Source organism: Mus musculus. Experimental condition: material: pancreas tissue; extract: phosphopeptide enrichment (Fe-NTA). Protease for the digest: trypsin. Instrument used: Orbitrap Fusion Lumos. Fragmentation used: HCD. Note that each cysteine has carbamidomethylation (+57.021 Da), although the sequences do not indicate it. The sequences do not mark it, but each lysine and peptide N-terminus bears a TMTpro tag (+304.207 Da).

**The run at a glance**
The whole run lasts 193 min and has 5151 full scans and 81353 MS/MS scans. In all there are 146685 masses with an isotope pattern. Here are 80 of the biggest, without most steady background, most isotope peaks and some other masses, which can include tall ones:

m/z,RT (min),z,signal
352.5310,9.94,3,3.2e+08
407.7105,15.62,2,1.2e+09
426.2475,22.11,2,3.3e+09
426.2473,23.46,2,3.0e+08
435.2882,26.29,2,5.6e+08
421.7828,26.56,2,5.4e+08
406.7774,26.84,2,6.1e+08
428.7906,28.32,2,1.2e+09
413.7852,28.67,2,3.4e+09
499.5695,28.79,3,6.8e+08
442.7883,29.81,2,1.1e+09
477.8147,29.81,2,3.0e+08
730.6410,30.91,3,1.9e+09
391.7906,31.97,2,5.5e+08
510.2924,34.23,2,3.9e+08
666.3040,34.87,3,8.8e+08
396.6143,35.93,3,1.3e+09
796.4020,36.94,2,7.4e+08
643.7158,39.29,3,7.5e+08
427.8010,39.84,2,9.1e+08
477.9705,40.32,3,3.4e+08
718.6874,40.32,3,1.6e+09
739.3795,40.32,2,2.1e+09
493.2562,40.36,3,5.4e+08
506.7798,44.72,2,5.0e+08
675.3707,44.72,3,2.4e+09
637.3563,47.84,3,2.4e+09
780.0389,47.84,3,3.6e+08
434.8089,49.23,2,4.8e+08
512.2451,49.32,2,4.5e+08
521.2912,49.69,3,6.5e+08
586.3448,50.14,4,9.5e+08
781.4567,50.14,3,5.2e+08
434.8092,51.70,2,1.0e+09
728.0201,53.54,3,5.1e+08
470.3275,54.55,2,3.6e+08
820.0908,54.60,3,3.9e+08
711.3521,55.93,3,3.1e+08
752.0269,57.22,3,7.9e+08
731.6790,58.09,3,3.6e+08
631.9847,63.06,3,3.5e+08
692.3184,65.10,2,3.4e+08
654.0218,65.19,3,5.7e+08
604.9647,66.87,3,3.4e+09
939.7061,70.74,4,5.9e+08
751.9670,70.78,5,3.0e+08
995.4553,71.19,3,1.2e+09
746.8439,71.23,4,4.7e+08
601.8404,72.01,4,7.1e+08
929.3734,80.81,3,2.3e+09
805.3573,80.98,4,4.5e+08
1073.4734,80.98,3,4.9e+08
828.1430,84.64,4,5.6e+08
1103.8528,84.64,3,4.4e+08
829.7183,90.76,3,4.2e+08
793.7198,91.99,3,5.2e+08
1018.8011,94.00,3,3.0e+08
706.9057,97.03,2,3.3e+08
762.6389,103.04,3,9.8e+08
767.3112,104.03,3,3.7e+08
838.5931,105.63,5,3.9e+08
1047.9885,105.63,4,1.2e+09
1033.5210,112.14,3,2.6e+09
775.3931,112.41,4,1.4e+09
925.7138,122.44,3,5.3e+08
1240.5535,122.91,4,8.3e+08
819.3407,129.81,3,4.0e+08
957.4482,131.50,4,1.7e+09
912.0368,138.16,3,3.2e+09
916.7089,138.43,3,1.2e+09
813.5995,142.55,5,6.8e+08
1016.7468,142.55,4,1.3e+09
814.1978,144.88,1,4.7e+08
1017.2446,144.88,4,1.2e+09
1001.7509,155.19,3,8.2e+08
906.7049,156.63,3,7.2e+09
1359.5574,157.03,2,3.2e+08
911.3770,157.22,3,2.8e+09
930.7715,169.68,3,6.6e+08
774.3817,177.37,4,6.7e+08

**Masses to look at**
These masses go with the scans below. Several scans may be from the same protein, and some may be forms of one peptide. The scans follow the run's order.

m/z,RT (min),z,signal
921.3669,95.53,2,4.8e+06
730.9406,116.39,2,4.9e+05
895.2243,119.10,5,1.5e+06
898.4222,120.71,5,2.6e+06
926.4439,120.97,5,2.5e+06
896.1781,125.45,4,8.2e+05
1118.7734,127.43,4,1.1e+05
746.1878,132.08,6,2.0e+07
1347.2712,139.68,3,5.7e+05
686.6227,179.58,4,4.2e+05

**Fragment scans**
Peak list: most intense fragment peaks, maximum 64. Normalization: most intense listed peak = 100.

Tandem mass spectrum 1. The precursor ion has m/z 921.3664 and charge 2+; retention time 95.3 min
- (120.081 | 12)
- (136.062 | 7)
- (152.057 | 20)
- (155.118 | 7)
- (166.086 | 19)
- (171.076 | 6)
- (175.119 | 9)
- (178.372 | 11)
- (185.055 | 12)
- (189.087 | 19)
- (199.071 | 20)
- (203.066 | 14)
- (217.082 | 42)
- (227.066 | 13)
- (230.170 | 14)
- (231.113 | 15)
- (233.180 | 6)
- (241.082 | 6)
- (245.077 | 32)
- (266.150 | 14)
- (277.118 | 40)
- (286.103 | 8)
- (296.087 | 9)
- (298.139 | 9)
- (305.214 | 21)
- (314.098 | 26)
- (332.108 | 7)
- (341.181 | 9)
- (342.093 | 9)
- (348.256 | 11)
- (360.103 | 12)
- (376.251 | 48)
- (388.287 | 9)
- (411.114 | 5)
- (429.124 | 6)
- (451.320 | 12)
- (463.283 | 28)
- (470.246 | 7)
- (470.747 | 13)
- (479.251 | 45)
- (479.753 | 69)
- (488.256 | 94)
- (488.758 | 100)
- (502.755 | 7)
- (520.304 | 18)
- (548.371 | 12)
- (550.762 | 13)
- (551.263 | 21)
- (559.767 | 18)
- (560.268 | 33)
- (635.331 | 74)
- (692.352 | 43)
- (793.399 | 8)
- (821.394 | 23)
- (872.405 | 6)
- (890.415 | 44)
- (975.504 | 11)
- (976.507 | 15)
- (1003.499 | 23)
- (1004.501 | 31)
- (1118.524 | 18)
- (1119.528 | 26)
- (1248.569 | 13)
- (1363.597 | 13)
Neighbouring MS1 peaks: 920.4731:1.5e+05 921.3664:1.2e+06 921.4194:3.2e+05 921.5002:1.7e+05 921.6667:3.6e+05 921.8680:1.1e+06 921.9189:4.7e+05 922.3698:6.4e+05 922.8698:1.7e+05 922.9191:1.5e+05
Peptide: ASGDGES(+79.97)LDEDSEF (0.99)
Peak annotations: 166.086 is y1 +F; 376.251 is b1 +A; 463.283 is b2 +S; 520.304 is b3 +G; 635.331 is b4 +D; 692.352 is b5 +G; 821.394 is b6 +E; 277.118 is y2-H2O; 890.415 is b7-H3PO4; 1003.499 is b8-H3PO4; 1118.524 is b9-H3PO4; 348.256 is a1; 793.399 is a6; 314.098 is int EDS-H2O; 332.108 is int EDS; 342.093 is int DED-H2O; 360.103 is int DED; 120.081 is Imm-F; 305.214 is intact tag

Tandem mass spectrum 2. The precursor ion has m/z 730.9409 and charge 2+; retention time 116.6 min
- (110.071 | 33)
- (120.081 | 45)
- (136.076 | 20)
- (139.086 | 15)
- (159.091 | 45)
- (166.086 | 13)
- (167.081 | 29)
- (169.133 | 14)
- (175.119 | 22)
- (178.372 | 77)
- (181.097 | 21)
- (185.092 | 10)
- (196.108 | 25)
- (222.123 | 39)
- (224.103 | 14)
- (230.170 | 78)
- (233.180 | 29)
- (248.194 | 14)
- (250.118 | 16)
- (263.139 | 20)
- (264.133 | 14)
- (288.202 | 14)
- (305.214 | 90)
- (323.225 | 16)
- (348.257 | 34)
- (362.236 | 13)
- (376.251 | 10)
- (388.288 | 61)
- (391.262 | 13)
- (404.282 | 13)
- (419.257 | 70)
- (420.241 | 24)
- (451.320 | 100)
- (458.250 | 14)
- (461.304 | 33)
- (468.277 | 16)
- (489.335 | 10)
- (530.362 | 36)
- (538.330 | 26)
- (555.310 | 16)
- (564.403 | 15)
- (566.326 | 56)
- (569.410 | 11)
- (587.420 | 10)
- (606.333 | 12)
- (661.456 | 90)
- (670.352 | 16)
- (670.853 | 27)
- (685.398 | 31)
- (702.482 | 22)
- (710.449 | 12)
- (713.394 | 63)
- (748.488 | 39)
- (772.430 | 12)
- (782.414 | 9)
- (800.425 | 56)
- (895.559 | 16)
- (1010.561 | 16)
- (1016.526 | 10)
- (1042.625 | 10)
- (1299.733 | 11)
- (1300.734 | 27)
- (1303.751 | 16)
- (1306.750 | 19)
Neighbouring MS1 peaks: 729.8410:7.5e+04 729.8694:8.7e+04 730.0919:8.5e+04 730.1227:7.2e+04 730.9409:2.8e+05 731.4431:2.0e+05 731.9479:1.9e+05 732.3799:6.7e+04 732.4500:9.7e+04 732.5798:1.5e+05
Peptide: NFFSPLK (0.99)
Peak annotations: 451.320 is y1 +K; 564.403 is y2 +L; 661.456 is y3 +P; 748.488 is y4 +S; 895.559 is y5 +F; 1042.625 is y6 +F; 419.257 is b1 +N; 566.326 is b2 +F; 713.394 is b3 +F; 800.425 is b4 +S; 1010.561 is b6 +PL; 782.414 is b4-H2O; 391.262 is a1; 538.330 is a2; 685.398 is a3; 772.430 is a4; 120.081 is Imm-F; 305.214 is intact tag

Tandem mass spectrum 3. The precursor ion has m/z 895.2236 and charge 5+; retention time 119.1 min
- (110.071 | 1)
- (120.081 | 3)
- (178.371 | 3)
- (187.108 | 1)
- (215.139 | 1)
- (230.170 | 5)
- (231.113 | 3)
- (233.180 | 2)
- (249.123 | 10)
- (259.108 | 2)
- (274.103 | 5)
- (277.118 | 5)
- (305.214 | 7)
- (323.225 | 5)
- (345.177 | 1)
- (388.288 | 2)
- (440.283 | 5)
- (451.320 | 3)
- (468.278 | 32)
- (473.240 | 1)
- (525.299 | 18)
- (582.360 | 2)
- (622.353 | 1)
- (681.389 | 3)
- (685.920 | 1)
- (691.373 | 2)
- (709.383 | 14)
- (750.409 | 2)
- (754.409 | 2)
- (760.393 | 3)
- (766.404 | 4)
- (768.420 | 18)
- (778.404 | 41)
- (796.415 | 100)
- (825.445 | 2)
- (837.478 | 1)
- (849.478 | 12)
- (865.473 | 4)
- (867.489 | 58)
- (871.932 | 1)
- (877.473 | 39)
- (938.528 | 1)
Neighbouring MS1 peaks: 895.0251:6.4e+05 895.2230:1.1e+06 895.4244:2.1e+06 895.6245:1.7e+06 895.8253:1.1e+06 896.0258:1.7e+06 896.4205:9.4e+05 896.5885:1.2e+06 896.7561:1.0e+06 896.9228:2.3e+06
Peptide: EFIT(+79.97)GDVEPTDAESAWHSENEEEDKLAGDMK (0.20); else EFITGDVEPTDAES(+79.97)AWHSENEEEDKLAGDMK (0.15); else EFITGDVEPTDAESAWHS(+79.97)ENEEEDKLAGDMK (0.15); else EFITGDVEPT(+79.97)DAESAWHSENEEEDKLAGDMK (0.05); else none of these (0.45)
The doubt is over which residue is modified.
Peak annotations, assuming the first: 451.320 is y1 +K; 582.360 is y2 +M; 754.409 is y4 +GD; 825.445 is y5 +A; 938.528 is y6 +L; 685.920 is y7++ +K; 110.071 is Imm-H; 120.081 is Imm-F; 305.214 is intact tag

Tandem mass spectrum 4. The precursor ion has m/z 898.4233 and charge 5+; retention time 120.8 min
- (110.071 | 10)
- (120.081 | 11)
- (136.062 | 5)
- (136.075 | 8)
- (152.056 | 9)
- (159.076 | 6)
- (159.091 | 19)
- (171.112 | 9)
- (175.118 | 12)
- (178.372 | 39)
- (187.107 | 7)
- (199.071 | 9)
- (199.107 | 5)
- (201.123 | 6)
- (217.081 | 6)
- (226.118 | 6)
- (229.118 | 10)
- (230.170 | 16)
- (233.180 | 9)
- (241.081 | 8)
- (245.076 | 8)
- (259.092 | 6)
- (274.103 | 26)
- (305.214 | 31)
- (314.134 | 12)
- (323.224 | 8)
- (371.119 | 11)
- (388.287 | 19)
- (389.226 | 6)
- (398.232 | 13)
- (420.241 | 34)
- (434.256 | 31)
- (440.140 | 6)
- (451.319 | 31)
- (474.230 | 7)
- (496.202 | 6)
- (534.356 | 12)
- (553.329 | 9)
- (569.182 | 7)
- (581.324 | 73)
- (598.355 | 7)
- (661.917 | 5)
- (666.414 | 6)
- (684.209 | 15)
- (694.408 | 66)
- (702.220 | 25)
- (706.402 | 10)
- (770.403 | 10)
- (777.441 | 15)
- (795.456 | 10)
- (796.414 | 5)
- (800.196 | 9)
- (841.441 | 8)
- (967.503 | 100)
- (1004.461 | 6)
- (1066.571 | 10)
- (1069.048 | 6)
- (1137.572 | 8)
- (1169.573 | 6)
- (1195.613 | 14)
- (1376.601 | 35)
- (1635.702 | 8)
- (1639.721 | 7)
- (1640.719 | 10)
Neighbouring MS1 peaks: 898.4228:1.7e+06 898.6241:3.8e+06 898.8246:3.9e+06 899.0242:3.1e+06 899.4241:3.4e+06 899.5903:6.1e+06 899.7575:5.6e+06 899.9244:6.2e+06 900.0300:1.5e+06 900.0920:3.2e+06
Peptide: EFITGDVEPTDAESAWHS(+79.97)ENEEEDKLAGDM(+15.99)K (0.65); else EFITGDVEPTDAES(+79.97)AWHSENEEEDKLAGDM(+15.99)K (0.15); else EFITGDVEPT(+79.97)DAESAWHSENEEEDKLAGDM(+15.99)K (0.05)
The doubt is over which residue is modified.
Peak annotations, assuming the first: 451.319 is y1 +K; 598.355 is y2 +M(+15.99); 770.403 is y4 +GD; 841.441 is y5 +A; 434.256 is b1 +E; 581.324 is b2 +F; 694.408 is b3 +I; 795.456 is b4 +T; 967.503 is b6 +GD; 1066.571 is b7 +V; 1195.613 is b8 +E; 534.356 is y2-CH4SO; 706.402 is y4-CH4SO; 1169.573 is y15-H3PO4++; 777.441 is b4-H2O; 553.329 is a2; 666.414 is a3; 159.076 is int TG; 171.112 is int PT-CO; 199.071 is int TD-H2O; 199.107 is int PT; 201.123 is int VE-CO; 217.081 is int TD; 229.118 is int VE; 241.081 is int EE-H2O; 245.076 is int ED; 259.092 is int EE; 274.103 is int TGD; 314.134 is int PTD; 110.071 is Imm-H; 120.081 is Imm-F; 159.091 is Imm-W; 305.214 is intact tag

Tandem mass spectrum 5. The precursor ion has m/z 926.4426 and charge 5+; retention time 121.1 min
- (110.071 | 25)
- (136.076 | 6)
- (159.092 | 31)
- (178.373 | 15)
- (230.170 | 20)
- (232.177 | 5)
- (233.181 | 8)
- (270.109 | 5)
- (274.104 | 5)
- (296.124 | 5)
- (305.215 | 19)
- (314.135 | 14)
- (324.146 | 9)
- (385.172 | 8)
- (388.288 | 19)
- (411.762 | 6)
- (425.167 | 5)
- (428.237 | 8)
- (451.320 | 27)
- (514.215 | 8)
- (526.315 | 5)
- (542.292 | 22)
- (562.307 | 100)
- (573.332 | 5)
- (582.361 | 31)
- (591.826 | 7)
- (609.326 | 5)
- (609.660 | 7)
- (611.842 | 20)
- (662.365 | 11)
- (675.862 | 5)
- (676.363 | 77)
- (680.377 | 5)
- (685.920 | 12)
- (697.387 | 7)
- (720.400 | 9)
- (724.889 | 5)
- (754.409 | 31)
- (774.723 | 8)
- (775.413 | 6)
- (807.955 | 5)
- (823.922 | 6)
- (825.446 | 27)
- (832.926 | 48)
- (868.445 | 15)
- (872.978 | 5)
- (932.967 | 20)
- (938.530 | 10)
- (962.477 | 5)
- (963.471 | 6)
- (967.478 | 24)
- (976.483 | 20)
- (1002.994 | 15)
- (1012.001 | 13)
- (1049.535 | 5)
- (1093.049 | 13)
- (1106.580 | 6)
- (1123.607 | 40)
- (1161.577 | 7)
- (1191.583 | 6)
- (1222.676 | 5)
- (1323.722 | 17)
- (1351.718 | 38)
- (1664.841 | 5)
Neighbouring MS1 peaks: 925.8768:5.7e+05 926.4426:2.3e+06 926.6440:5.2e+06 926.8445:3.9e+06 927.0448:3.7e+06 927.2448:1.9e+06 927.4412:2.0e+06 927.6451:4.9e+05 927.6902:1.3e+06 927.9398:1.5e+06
Peptide: REFITGDVEPTDAESAWHS(+79.97)ENEEEDKLAGDMK (0.90); else REFITGDVEPTDAES(+79.97)AWHSENEEEDKLAGDMK (0.05)
The doubt is over which residue is modified.
Peak annotations, assuming the first: 451.320 is y1 +K; 582.361 is y2 +M; 697.387 is y3 +D; 754.409 is y4 +G; 825.446 is y5 +A; 938.530 is y6 +L; 685.920 is y7++ +K; 807.955 is y9++ +ED; 1123.607 is b7; 562.307 is b7++; 1222.676 is b8 +V; 611.842 is b8++; 1351.718 is b9 +E; 676.363 is b9++; 724.889 is b10++ +P; 775.413 is b11++ +T; 1664.841 is b12 +D; 832.926 is b12++; 868.445 is b13++ +A; 932.967 is b14++ +E; 976.483 is b15++ +S; 1012.001 is b16++ +A; 1049.535 is y13-H2O++; 1093.049 is y14-H3PO4++; 1161.577 is y15-H3PO4++; 573.332 is b2-NH3; 720.400 is b3-NH3; 1106.580 is b7-NH3; 823.922 is b12-H2O++; 967.478 is b15-H2O++; 1002.994 is b16-H2O++; 1323.722 is a9; 274.104 is int TGD; 296.124 is int PTD-H2O; 314.135 is int PTD; 324.146 is int WH; 385.172 is int PTDA; 514.215 is int PTDAE; 110.071 is Imm-H; 159.092 is Imm-W; 305.215 is intact tag

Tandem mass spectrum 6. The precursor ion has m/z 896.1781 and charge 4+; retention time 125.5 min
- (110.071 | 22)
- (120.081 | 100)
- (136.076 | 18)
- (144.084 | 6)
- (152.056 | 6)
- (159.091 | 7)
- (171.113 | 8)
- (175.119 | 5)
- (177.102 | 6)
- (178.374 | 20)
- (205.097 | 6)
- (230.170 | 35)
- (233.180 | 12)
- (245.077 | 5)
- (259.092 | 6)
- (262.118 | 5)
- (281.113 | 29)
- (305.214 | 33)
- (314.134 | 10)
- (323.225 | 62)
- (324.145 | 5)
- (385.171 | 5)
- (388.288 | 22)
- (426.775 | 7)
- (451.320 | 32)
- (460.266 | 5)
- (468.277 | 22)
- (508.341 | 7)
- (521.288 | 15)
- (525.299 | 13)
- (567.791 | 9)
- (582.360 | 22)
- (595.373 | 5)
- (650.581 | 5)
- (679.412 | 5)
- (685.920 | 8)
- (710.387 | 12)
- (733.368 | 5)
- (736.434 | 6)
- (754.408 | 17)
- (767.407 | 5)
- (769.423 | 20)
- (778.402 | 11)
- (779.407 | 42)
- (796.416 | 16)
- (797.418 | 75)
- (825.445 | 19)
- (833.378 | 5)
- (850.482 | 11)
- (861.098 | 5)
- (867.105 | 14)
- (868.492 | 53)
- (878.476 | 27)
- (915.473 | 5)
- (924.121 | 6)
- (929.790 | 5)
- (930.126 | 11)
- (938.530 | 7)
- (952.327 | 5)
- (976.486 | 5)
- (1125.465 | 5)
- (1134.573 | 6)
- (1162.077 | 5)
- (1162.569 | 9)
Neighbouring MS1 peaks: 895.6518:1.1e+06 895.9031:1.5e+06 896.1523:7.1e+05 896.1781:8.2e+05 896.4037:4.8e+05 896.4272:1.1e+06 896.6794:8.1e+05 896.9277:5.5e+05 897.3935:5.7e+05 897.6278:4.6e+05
Against scan 5, this peptide measures about 1046.49 Da lighter. Recurring here: that scan's y1, y2, y4, y5, y6 and y7++.
Peptide: PTDAESAWHS(+79.97)ENEEEDKLAGDMK (0.85); else none of these (0.15)
Peak annotations: 451.320 is y1 +K; 582.360 is y2 +M; 754.408 is y4 +GD; 825.445 is y5 +A; 938.530 is y6 +L; 685.920 is y7++ +K; 976.486 is b7; 1162.569 is b8 +W; 1134.573 is a8; 110.071 is Imm-H; 159.091 is Imm-W; 305.214 is intact tag

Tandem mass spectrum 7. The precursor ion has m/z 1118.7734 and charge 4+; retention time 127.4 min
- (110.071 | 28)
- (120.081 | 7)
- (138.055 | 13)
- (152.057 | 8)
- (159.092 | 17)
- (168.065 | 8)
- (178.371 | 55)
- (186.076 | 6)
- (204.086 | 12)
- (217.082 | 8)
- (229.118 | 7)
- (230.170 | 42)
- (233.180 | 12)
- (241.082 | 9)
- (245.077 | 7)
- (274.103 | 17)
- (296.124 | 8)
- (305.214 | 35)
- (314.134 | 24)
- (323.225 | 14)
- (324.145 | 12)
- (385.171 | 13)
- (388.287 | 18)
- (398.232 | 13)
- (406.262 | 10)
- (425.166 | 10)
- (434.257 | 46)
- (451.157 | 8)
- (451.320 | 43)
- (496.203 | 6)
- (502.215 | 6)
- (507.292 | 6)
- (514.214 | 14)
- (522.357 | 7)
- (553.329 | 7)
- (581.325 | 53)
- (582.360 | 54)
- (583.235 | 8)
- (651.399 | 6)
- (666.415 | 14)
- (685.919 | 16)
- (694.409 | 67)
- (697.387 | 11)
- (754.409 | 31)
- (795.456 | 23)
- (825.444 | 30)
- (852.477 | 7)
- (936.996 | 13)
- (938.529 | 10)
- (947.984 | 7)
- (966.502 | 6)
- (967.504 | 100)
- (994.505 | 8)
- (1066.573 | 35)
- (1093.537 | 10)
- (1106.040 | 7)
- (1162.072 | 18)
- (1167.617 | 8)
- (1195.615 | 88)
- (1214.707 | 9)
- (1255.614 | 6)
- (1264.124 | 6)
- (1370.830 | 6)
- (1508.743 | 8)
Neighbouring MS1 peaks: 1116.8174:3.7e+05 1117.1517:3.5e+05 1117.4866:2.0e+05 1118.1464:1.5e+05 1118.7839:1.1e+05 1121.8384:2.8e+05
Peptide: EFITGDVEPTDAES(+79.97)AWHSENEEEDKLAGDMK (0.50); else EFITGDVEPTDAESAWHS(+79.97)ENEEEDKLAGDMK (0.45)
The doubt is over which residue is modified.
Peak annotations, assuming the first: 451.320 is y1 +K; 582.360 is y2 +M; 697.387 is y3 +D; 754.409 is y4 +G; 825.444 is y5 +A; 938.529 is y6 +L; 1370.830 is y7 +K; 685.919 is y7++; 936.996 is y11++; 434.257 is b1 +E; 581.325 is b2 +F; 694.409 is b3 +I; 795.456 is b4 +T; 852.477 is b5 +G; 967.504 is b6 +D; 1066.573 is b7 +V; 1195.615 is b8 +E; 1508.743 is b11 +PTD; 1093.537 is y14-NH3++; 1162.072 is y15-NH3++; 406.262 is a1; 553.329 is a2; 666.415 is a3; 1167.617 is a8; 217.082 is int TD; 229.118 is int VE; 245.077 is int ED; 274.103 is int TGD; 296.124 is int PTD-H2O; 314.134 is int PTD; 324.145 is int WH; 385.171 is int PTDA; 514.214 is int PTDAE; 110.071 is Imm-H; 120.081 is Imm-F; 159.092 is Imm-W; 305.214 is intact tag

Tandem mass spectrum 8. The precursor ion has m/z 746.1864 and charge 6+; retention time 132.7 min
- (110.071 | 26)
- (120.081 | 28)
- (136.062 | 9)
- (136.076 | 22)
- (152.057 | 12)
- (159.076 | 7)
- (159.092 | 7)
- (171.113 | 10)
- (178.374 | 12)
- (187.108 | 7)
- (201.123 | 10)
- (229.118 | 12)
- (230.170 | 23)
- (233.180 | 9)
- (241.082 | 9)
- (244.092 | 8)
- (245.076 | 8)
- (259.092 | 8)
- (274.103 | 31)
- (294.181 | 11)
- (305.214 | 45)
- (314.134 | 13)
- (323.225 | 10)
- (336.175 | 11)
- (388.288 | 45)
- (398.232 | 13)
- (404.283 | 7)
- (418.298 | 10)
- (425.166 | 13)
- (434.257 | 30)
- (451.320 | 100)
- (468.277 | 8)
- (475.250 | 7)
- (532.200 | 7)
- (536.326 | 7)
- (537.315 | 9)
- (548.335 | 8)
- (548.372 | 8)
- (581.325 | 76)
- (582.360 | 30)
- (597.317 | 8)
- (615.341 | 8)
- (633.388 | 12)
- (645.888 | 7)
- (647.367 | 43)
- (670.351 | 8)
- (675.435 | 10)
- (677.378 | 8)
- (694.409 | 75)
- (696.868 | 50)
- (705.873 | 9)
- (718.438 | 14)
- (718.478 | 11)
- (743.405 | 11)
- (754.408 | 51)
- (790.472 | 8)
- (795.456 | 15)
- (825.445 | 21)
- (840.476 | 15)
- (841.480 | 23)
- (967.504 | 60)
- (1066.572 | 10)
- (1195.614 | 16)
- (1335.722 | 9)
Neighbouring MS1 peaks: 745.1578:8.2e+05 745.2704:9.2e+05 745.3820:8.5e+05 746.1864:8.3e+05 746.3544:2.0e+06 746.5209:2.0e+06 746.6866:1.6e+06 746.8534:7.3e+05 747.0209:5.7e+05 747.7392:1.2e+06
Peptide: EFITGDVEPTDAES(+79.97)AWHSENEEEDKLAGDMK (0.35); else EFITGDVEPTDAESAWHS(+79.97)ENEEEDKLAGDMK (0.35); else EFITGDVEPT(+79.97)DAESAWHSENEEEDKLAGDMK (0.20)
The doubt is over which residue is modified.
Peak annotations, assuming the first: 451.320 is y1 +K; 582.360 is y2 +M; 754.408 is y4 +GD; 825.445 is y5 +A; 434.257 is b1 +E; 581.325 is b2 +F; 694.409 is b3 +I; 795.456 is b4 +T; 967.504 is b6 +GD; 1066.572 is b7 +V; 1195.614 is b8 +E; 159.076 is int TG; 201.123 is int VE-CO; 229.118 is int VE; 241.082 is int EE-H2O; 244.092 is int EN; 245.076 is int ED; 259.092 is int EE; 274.103 is int TGD; 314.134 is int PTD; 548.335 is int DK; 677.378 is int EDK; 110.071 is Imm-H; 120.081 is Imm-F; 159.092 is Imm-W; 305.214 is intact tag

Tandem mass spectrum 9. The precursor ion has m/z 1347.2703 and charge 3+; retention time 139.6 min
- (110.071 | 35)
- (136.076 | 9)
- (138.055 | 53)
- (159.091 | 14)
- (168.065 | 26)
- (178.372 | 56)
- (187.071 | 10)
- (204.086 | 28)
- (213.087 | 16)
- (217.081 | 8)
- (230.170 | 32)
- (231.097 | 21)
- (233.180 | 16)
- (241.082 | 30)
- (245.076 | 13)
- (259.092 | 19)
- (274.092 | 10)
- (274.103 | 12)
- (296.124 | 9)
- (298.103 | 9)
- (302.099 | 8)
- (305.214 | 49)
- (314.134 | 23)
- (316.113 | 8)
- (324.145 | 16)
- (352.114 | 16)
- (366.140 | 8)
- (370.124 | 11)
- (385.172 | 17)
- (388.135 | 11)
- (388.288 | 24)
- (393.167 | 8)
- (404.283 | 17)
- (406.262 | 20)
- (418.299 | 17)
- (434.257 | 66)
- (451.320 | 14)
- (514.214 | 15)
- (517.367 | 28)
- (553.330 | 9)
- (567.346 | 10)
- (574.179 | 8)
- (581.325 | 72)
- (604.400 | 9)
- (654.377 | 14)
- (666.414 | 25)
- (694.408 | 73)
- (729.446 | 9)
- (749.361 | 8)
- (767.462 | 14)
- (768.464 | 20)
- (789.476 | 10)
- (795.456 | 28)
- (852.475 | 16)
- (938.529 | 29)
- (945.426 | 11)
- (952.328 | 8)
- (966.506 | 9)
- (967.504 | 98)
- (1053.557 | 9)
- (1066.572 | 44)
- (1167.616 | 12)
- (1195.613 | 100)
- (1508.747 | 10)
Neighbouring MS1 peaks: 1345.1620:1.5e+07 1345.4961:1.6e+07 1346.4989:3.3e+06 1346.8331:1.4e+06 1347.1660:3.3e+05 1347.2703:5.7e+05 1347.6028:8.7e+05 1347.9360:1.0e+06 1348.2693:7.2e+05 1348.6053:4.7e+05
Peptide: EFITGDVEPTDAESAWHS(+79.97)ENEEEDKLAGDM (0.75); else EFITGDVEPTDAES(+79.97)AWHSENEEEDKLAGDM (0.10)
The doubt is over which residue is modified.
Peak annotations, assuming the first: 938.529 is y6; 1053.557 is y7 +D; 434.257 is b1 +E; 581.325 is b2 +F; 694.408 is b3 +I; 795.456 is b4 +T; 852.475 is b5 +G; 967.504 is b6 +D; 1066.572 is b7 +V; 1195.613 is b8 +E; 1508.747 is b11 +PTD; 945.426 is y14-H3PO4++; 406.262 is a1; 553.330 is a2; 666.414 is a3; 767.462 is a4; 1167.616 is a8; 187.071 is int DA; 217.081 is int TD; 231.097 is int EE-CO; 241.082 is int EE-H2O; 245.076 is int ED; 259.092 is int EE; 274.103 is int TGD; 296.124 is int PTD-H2O; 298.103 is int DAE-H2O; 314.134 is int PTD; 316.113 is int DAE; 324.145 is int WH; 370.124 is int EEE-H2O; 385.172 is int PTDA; 388.135 is int EEE; 514.214 is int PTDAE; 110.071 is Imm-H; 159.091 is Imm-W; 305.214 is intact tag

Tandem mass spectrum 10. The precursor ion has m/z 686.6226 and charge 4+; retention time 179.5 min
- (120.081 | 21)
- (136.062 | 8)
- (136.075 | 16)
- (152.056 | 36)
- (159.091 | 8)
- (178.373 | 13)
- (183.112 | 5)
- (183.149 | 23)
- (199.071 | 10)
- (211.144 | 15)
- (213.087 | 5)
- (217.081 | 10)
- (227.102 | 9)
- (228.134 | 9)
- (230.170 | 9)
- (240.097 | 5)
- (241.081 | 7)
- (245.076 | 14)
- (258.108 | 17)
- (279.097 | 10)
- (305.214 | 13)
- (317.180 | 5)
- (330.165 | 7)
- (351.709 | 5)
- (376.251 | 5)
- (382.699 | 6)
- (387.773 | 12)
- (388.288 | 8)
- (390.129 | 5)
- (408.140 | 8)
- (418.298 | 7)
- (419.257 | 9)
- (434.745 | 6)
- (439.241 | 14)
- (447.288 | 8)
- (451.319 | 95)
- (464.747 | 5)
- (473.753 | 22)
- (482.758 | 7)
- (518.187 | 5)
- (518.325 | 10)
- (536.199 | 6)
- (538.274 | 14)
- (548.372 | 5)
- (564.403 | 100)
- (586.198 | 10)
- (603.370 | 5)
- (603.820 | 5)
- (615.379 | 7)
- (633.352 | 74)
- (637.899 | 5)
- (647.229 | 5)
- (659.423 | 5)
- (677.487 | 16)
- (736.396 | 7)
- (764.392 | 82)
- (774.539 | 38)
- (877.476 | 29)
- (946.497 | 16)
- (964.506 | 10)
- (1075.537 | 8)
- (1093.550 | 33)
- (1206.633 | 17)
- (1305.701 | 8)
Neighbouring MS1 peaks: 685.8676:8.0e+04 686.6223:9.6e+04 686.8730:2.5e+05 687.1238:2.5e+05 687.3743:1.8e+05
Peptide: NVDMLSELVQEYDEPILK (0.99)
Peak annotations: 451.319 is y1 +K; 564.403 is y2 +L; 677.487 is y3 +I; 774.539 is y4 +P; 387.773 is y4++; 419.257 is b1 +N; 518.325 is b2 +V; 633.352 is b3 +D; 764.392 is b4 +M; 877.476 is b5 +L; 964.506 is b6 +S; 1093.550 is b7 +E; 1206.633 is b8 +L; 1305.701 is b9 +V; 946.497 is b6-H2O; 1075.537 is b7-H2O; 736.396 is a4; 183.149 is int PI-CO; 199.071 is int SE-H2O; 211.144 is int PI; 217.081 is int SE; 227.102 is int EP; 228.134 is int VQ; 240.097 is int QE-H2O; 245.076 is int DE; 258.108 is int QE; 279.097 is int YD; 330.165 is int LSE; 390.129 is int EYD-H2O; 408.140 is int EYD; 536.199 is int QEYD; 136.075 is Imm-Y; 305.214 is intact tag

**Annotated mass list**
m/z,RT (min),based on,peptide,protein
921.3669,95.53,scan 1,ASGDGES(+79.97)LDEDSEF,Nap1l4
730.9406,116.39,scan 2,NFFSPLK,Nap1l4
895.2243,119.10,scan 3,EFIT(+79.97)GDVEPTDAESAWHSENEEEDKLAGDMK (only a guess),"Nap1l4, if the peptide is right"
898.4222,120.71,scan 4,EFITGDVEPTDAESAWHS(+79.97)ENEEEDKLAGDM(+15.99)K (site uncertain),Nap1l4
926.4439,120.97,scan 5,REFITGDVEPTDAESAWHS(+79.97)ENEEEDKLAGDMK (site uncertain),Nap1l4
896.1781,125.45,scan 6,PTDAESAWHS(+79.97)ENEEEDKLAGDMK,Nap1l4
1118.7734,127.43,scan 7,EFITGDVEPTDAES(+79.97)AWHSENEEEDKLAGDMK (site uncertain),Nap1l4
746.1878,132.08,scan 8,EFITGDVEPTDAES(+79.97)AWHSENEEEDKLAGDMK (site uncertain),Nap1l4
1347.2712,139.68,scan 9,EFITGDVEPTDAESAWHS(+79.97)ENEEEDKLAGDM (site uncertain),Nap1l4
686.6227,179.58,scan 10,NVDMLSELVQEYDEPILK,Nap1l4

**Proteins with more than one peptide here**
- Scans 1, 2, 4, 5, 6, 7, 8, 9 and 10: 7 peptides of Nucleosome assembly protein 1-like 4 (Nap1l4, Q78ZA7). These scans cover residues 107-138, 169-186 and 291-311 of its 375 residues. Scan 3 may belong here too.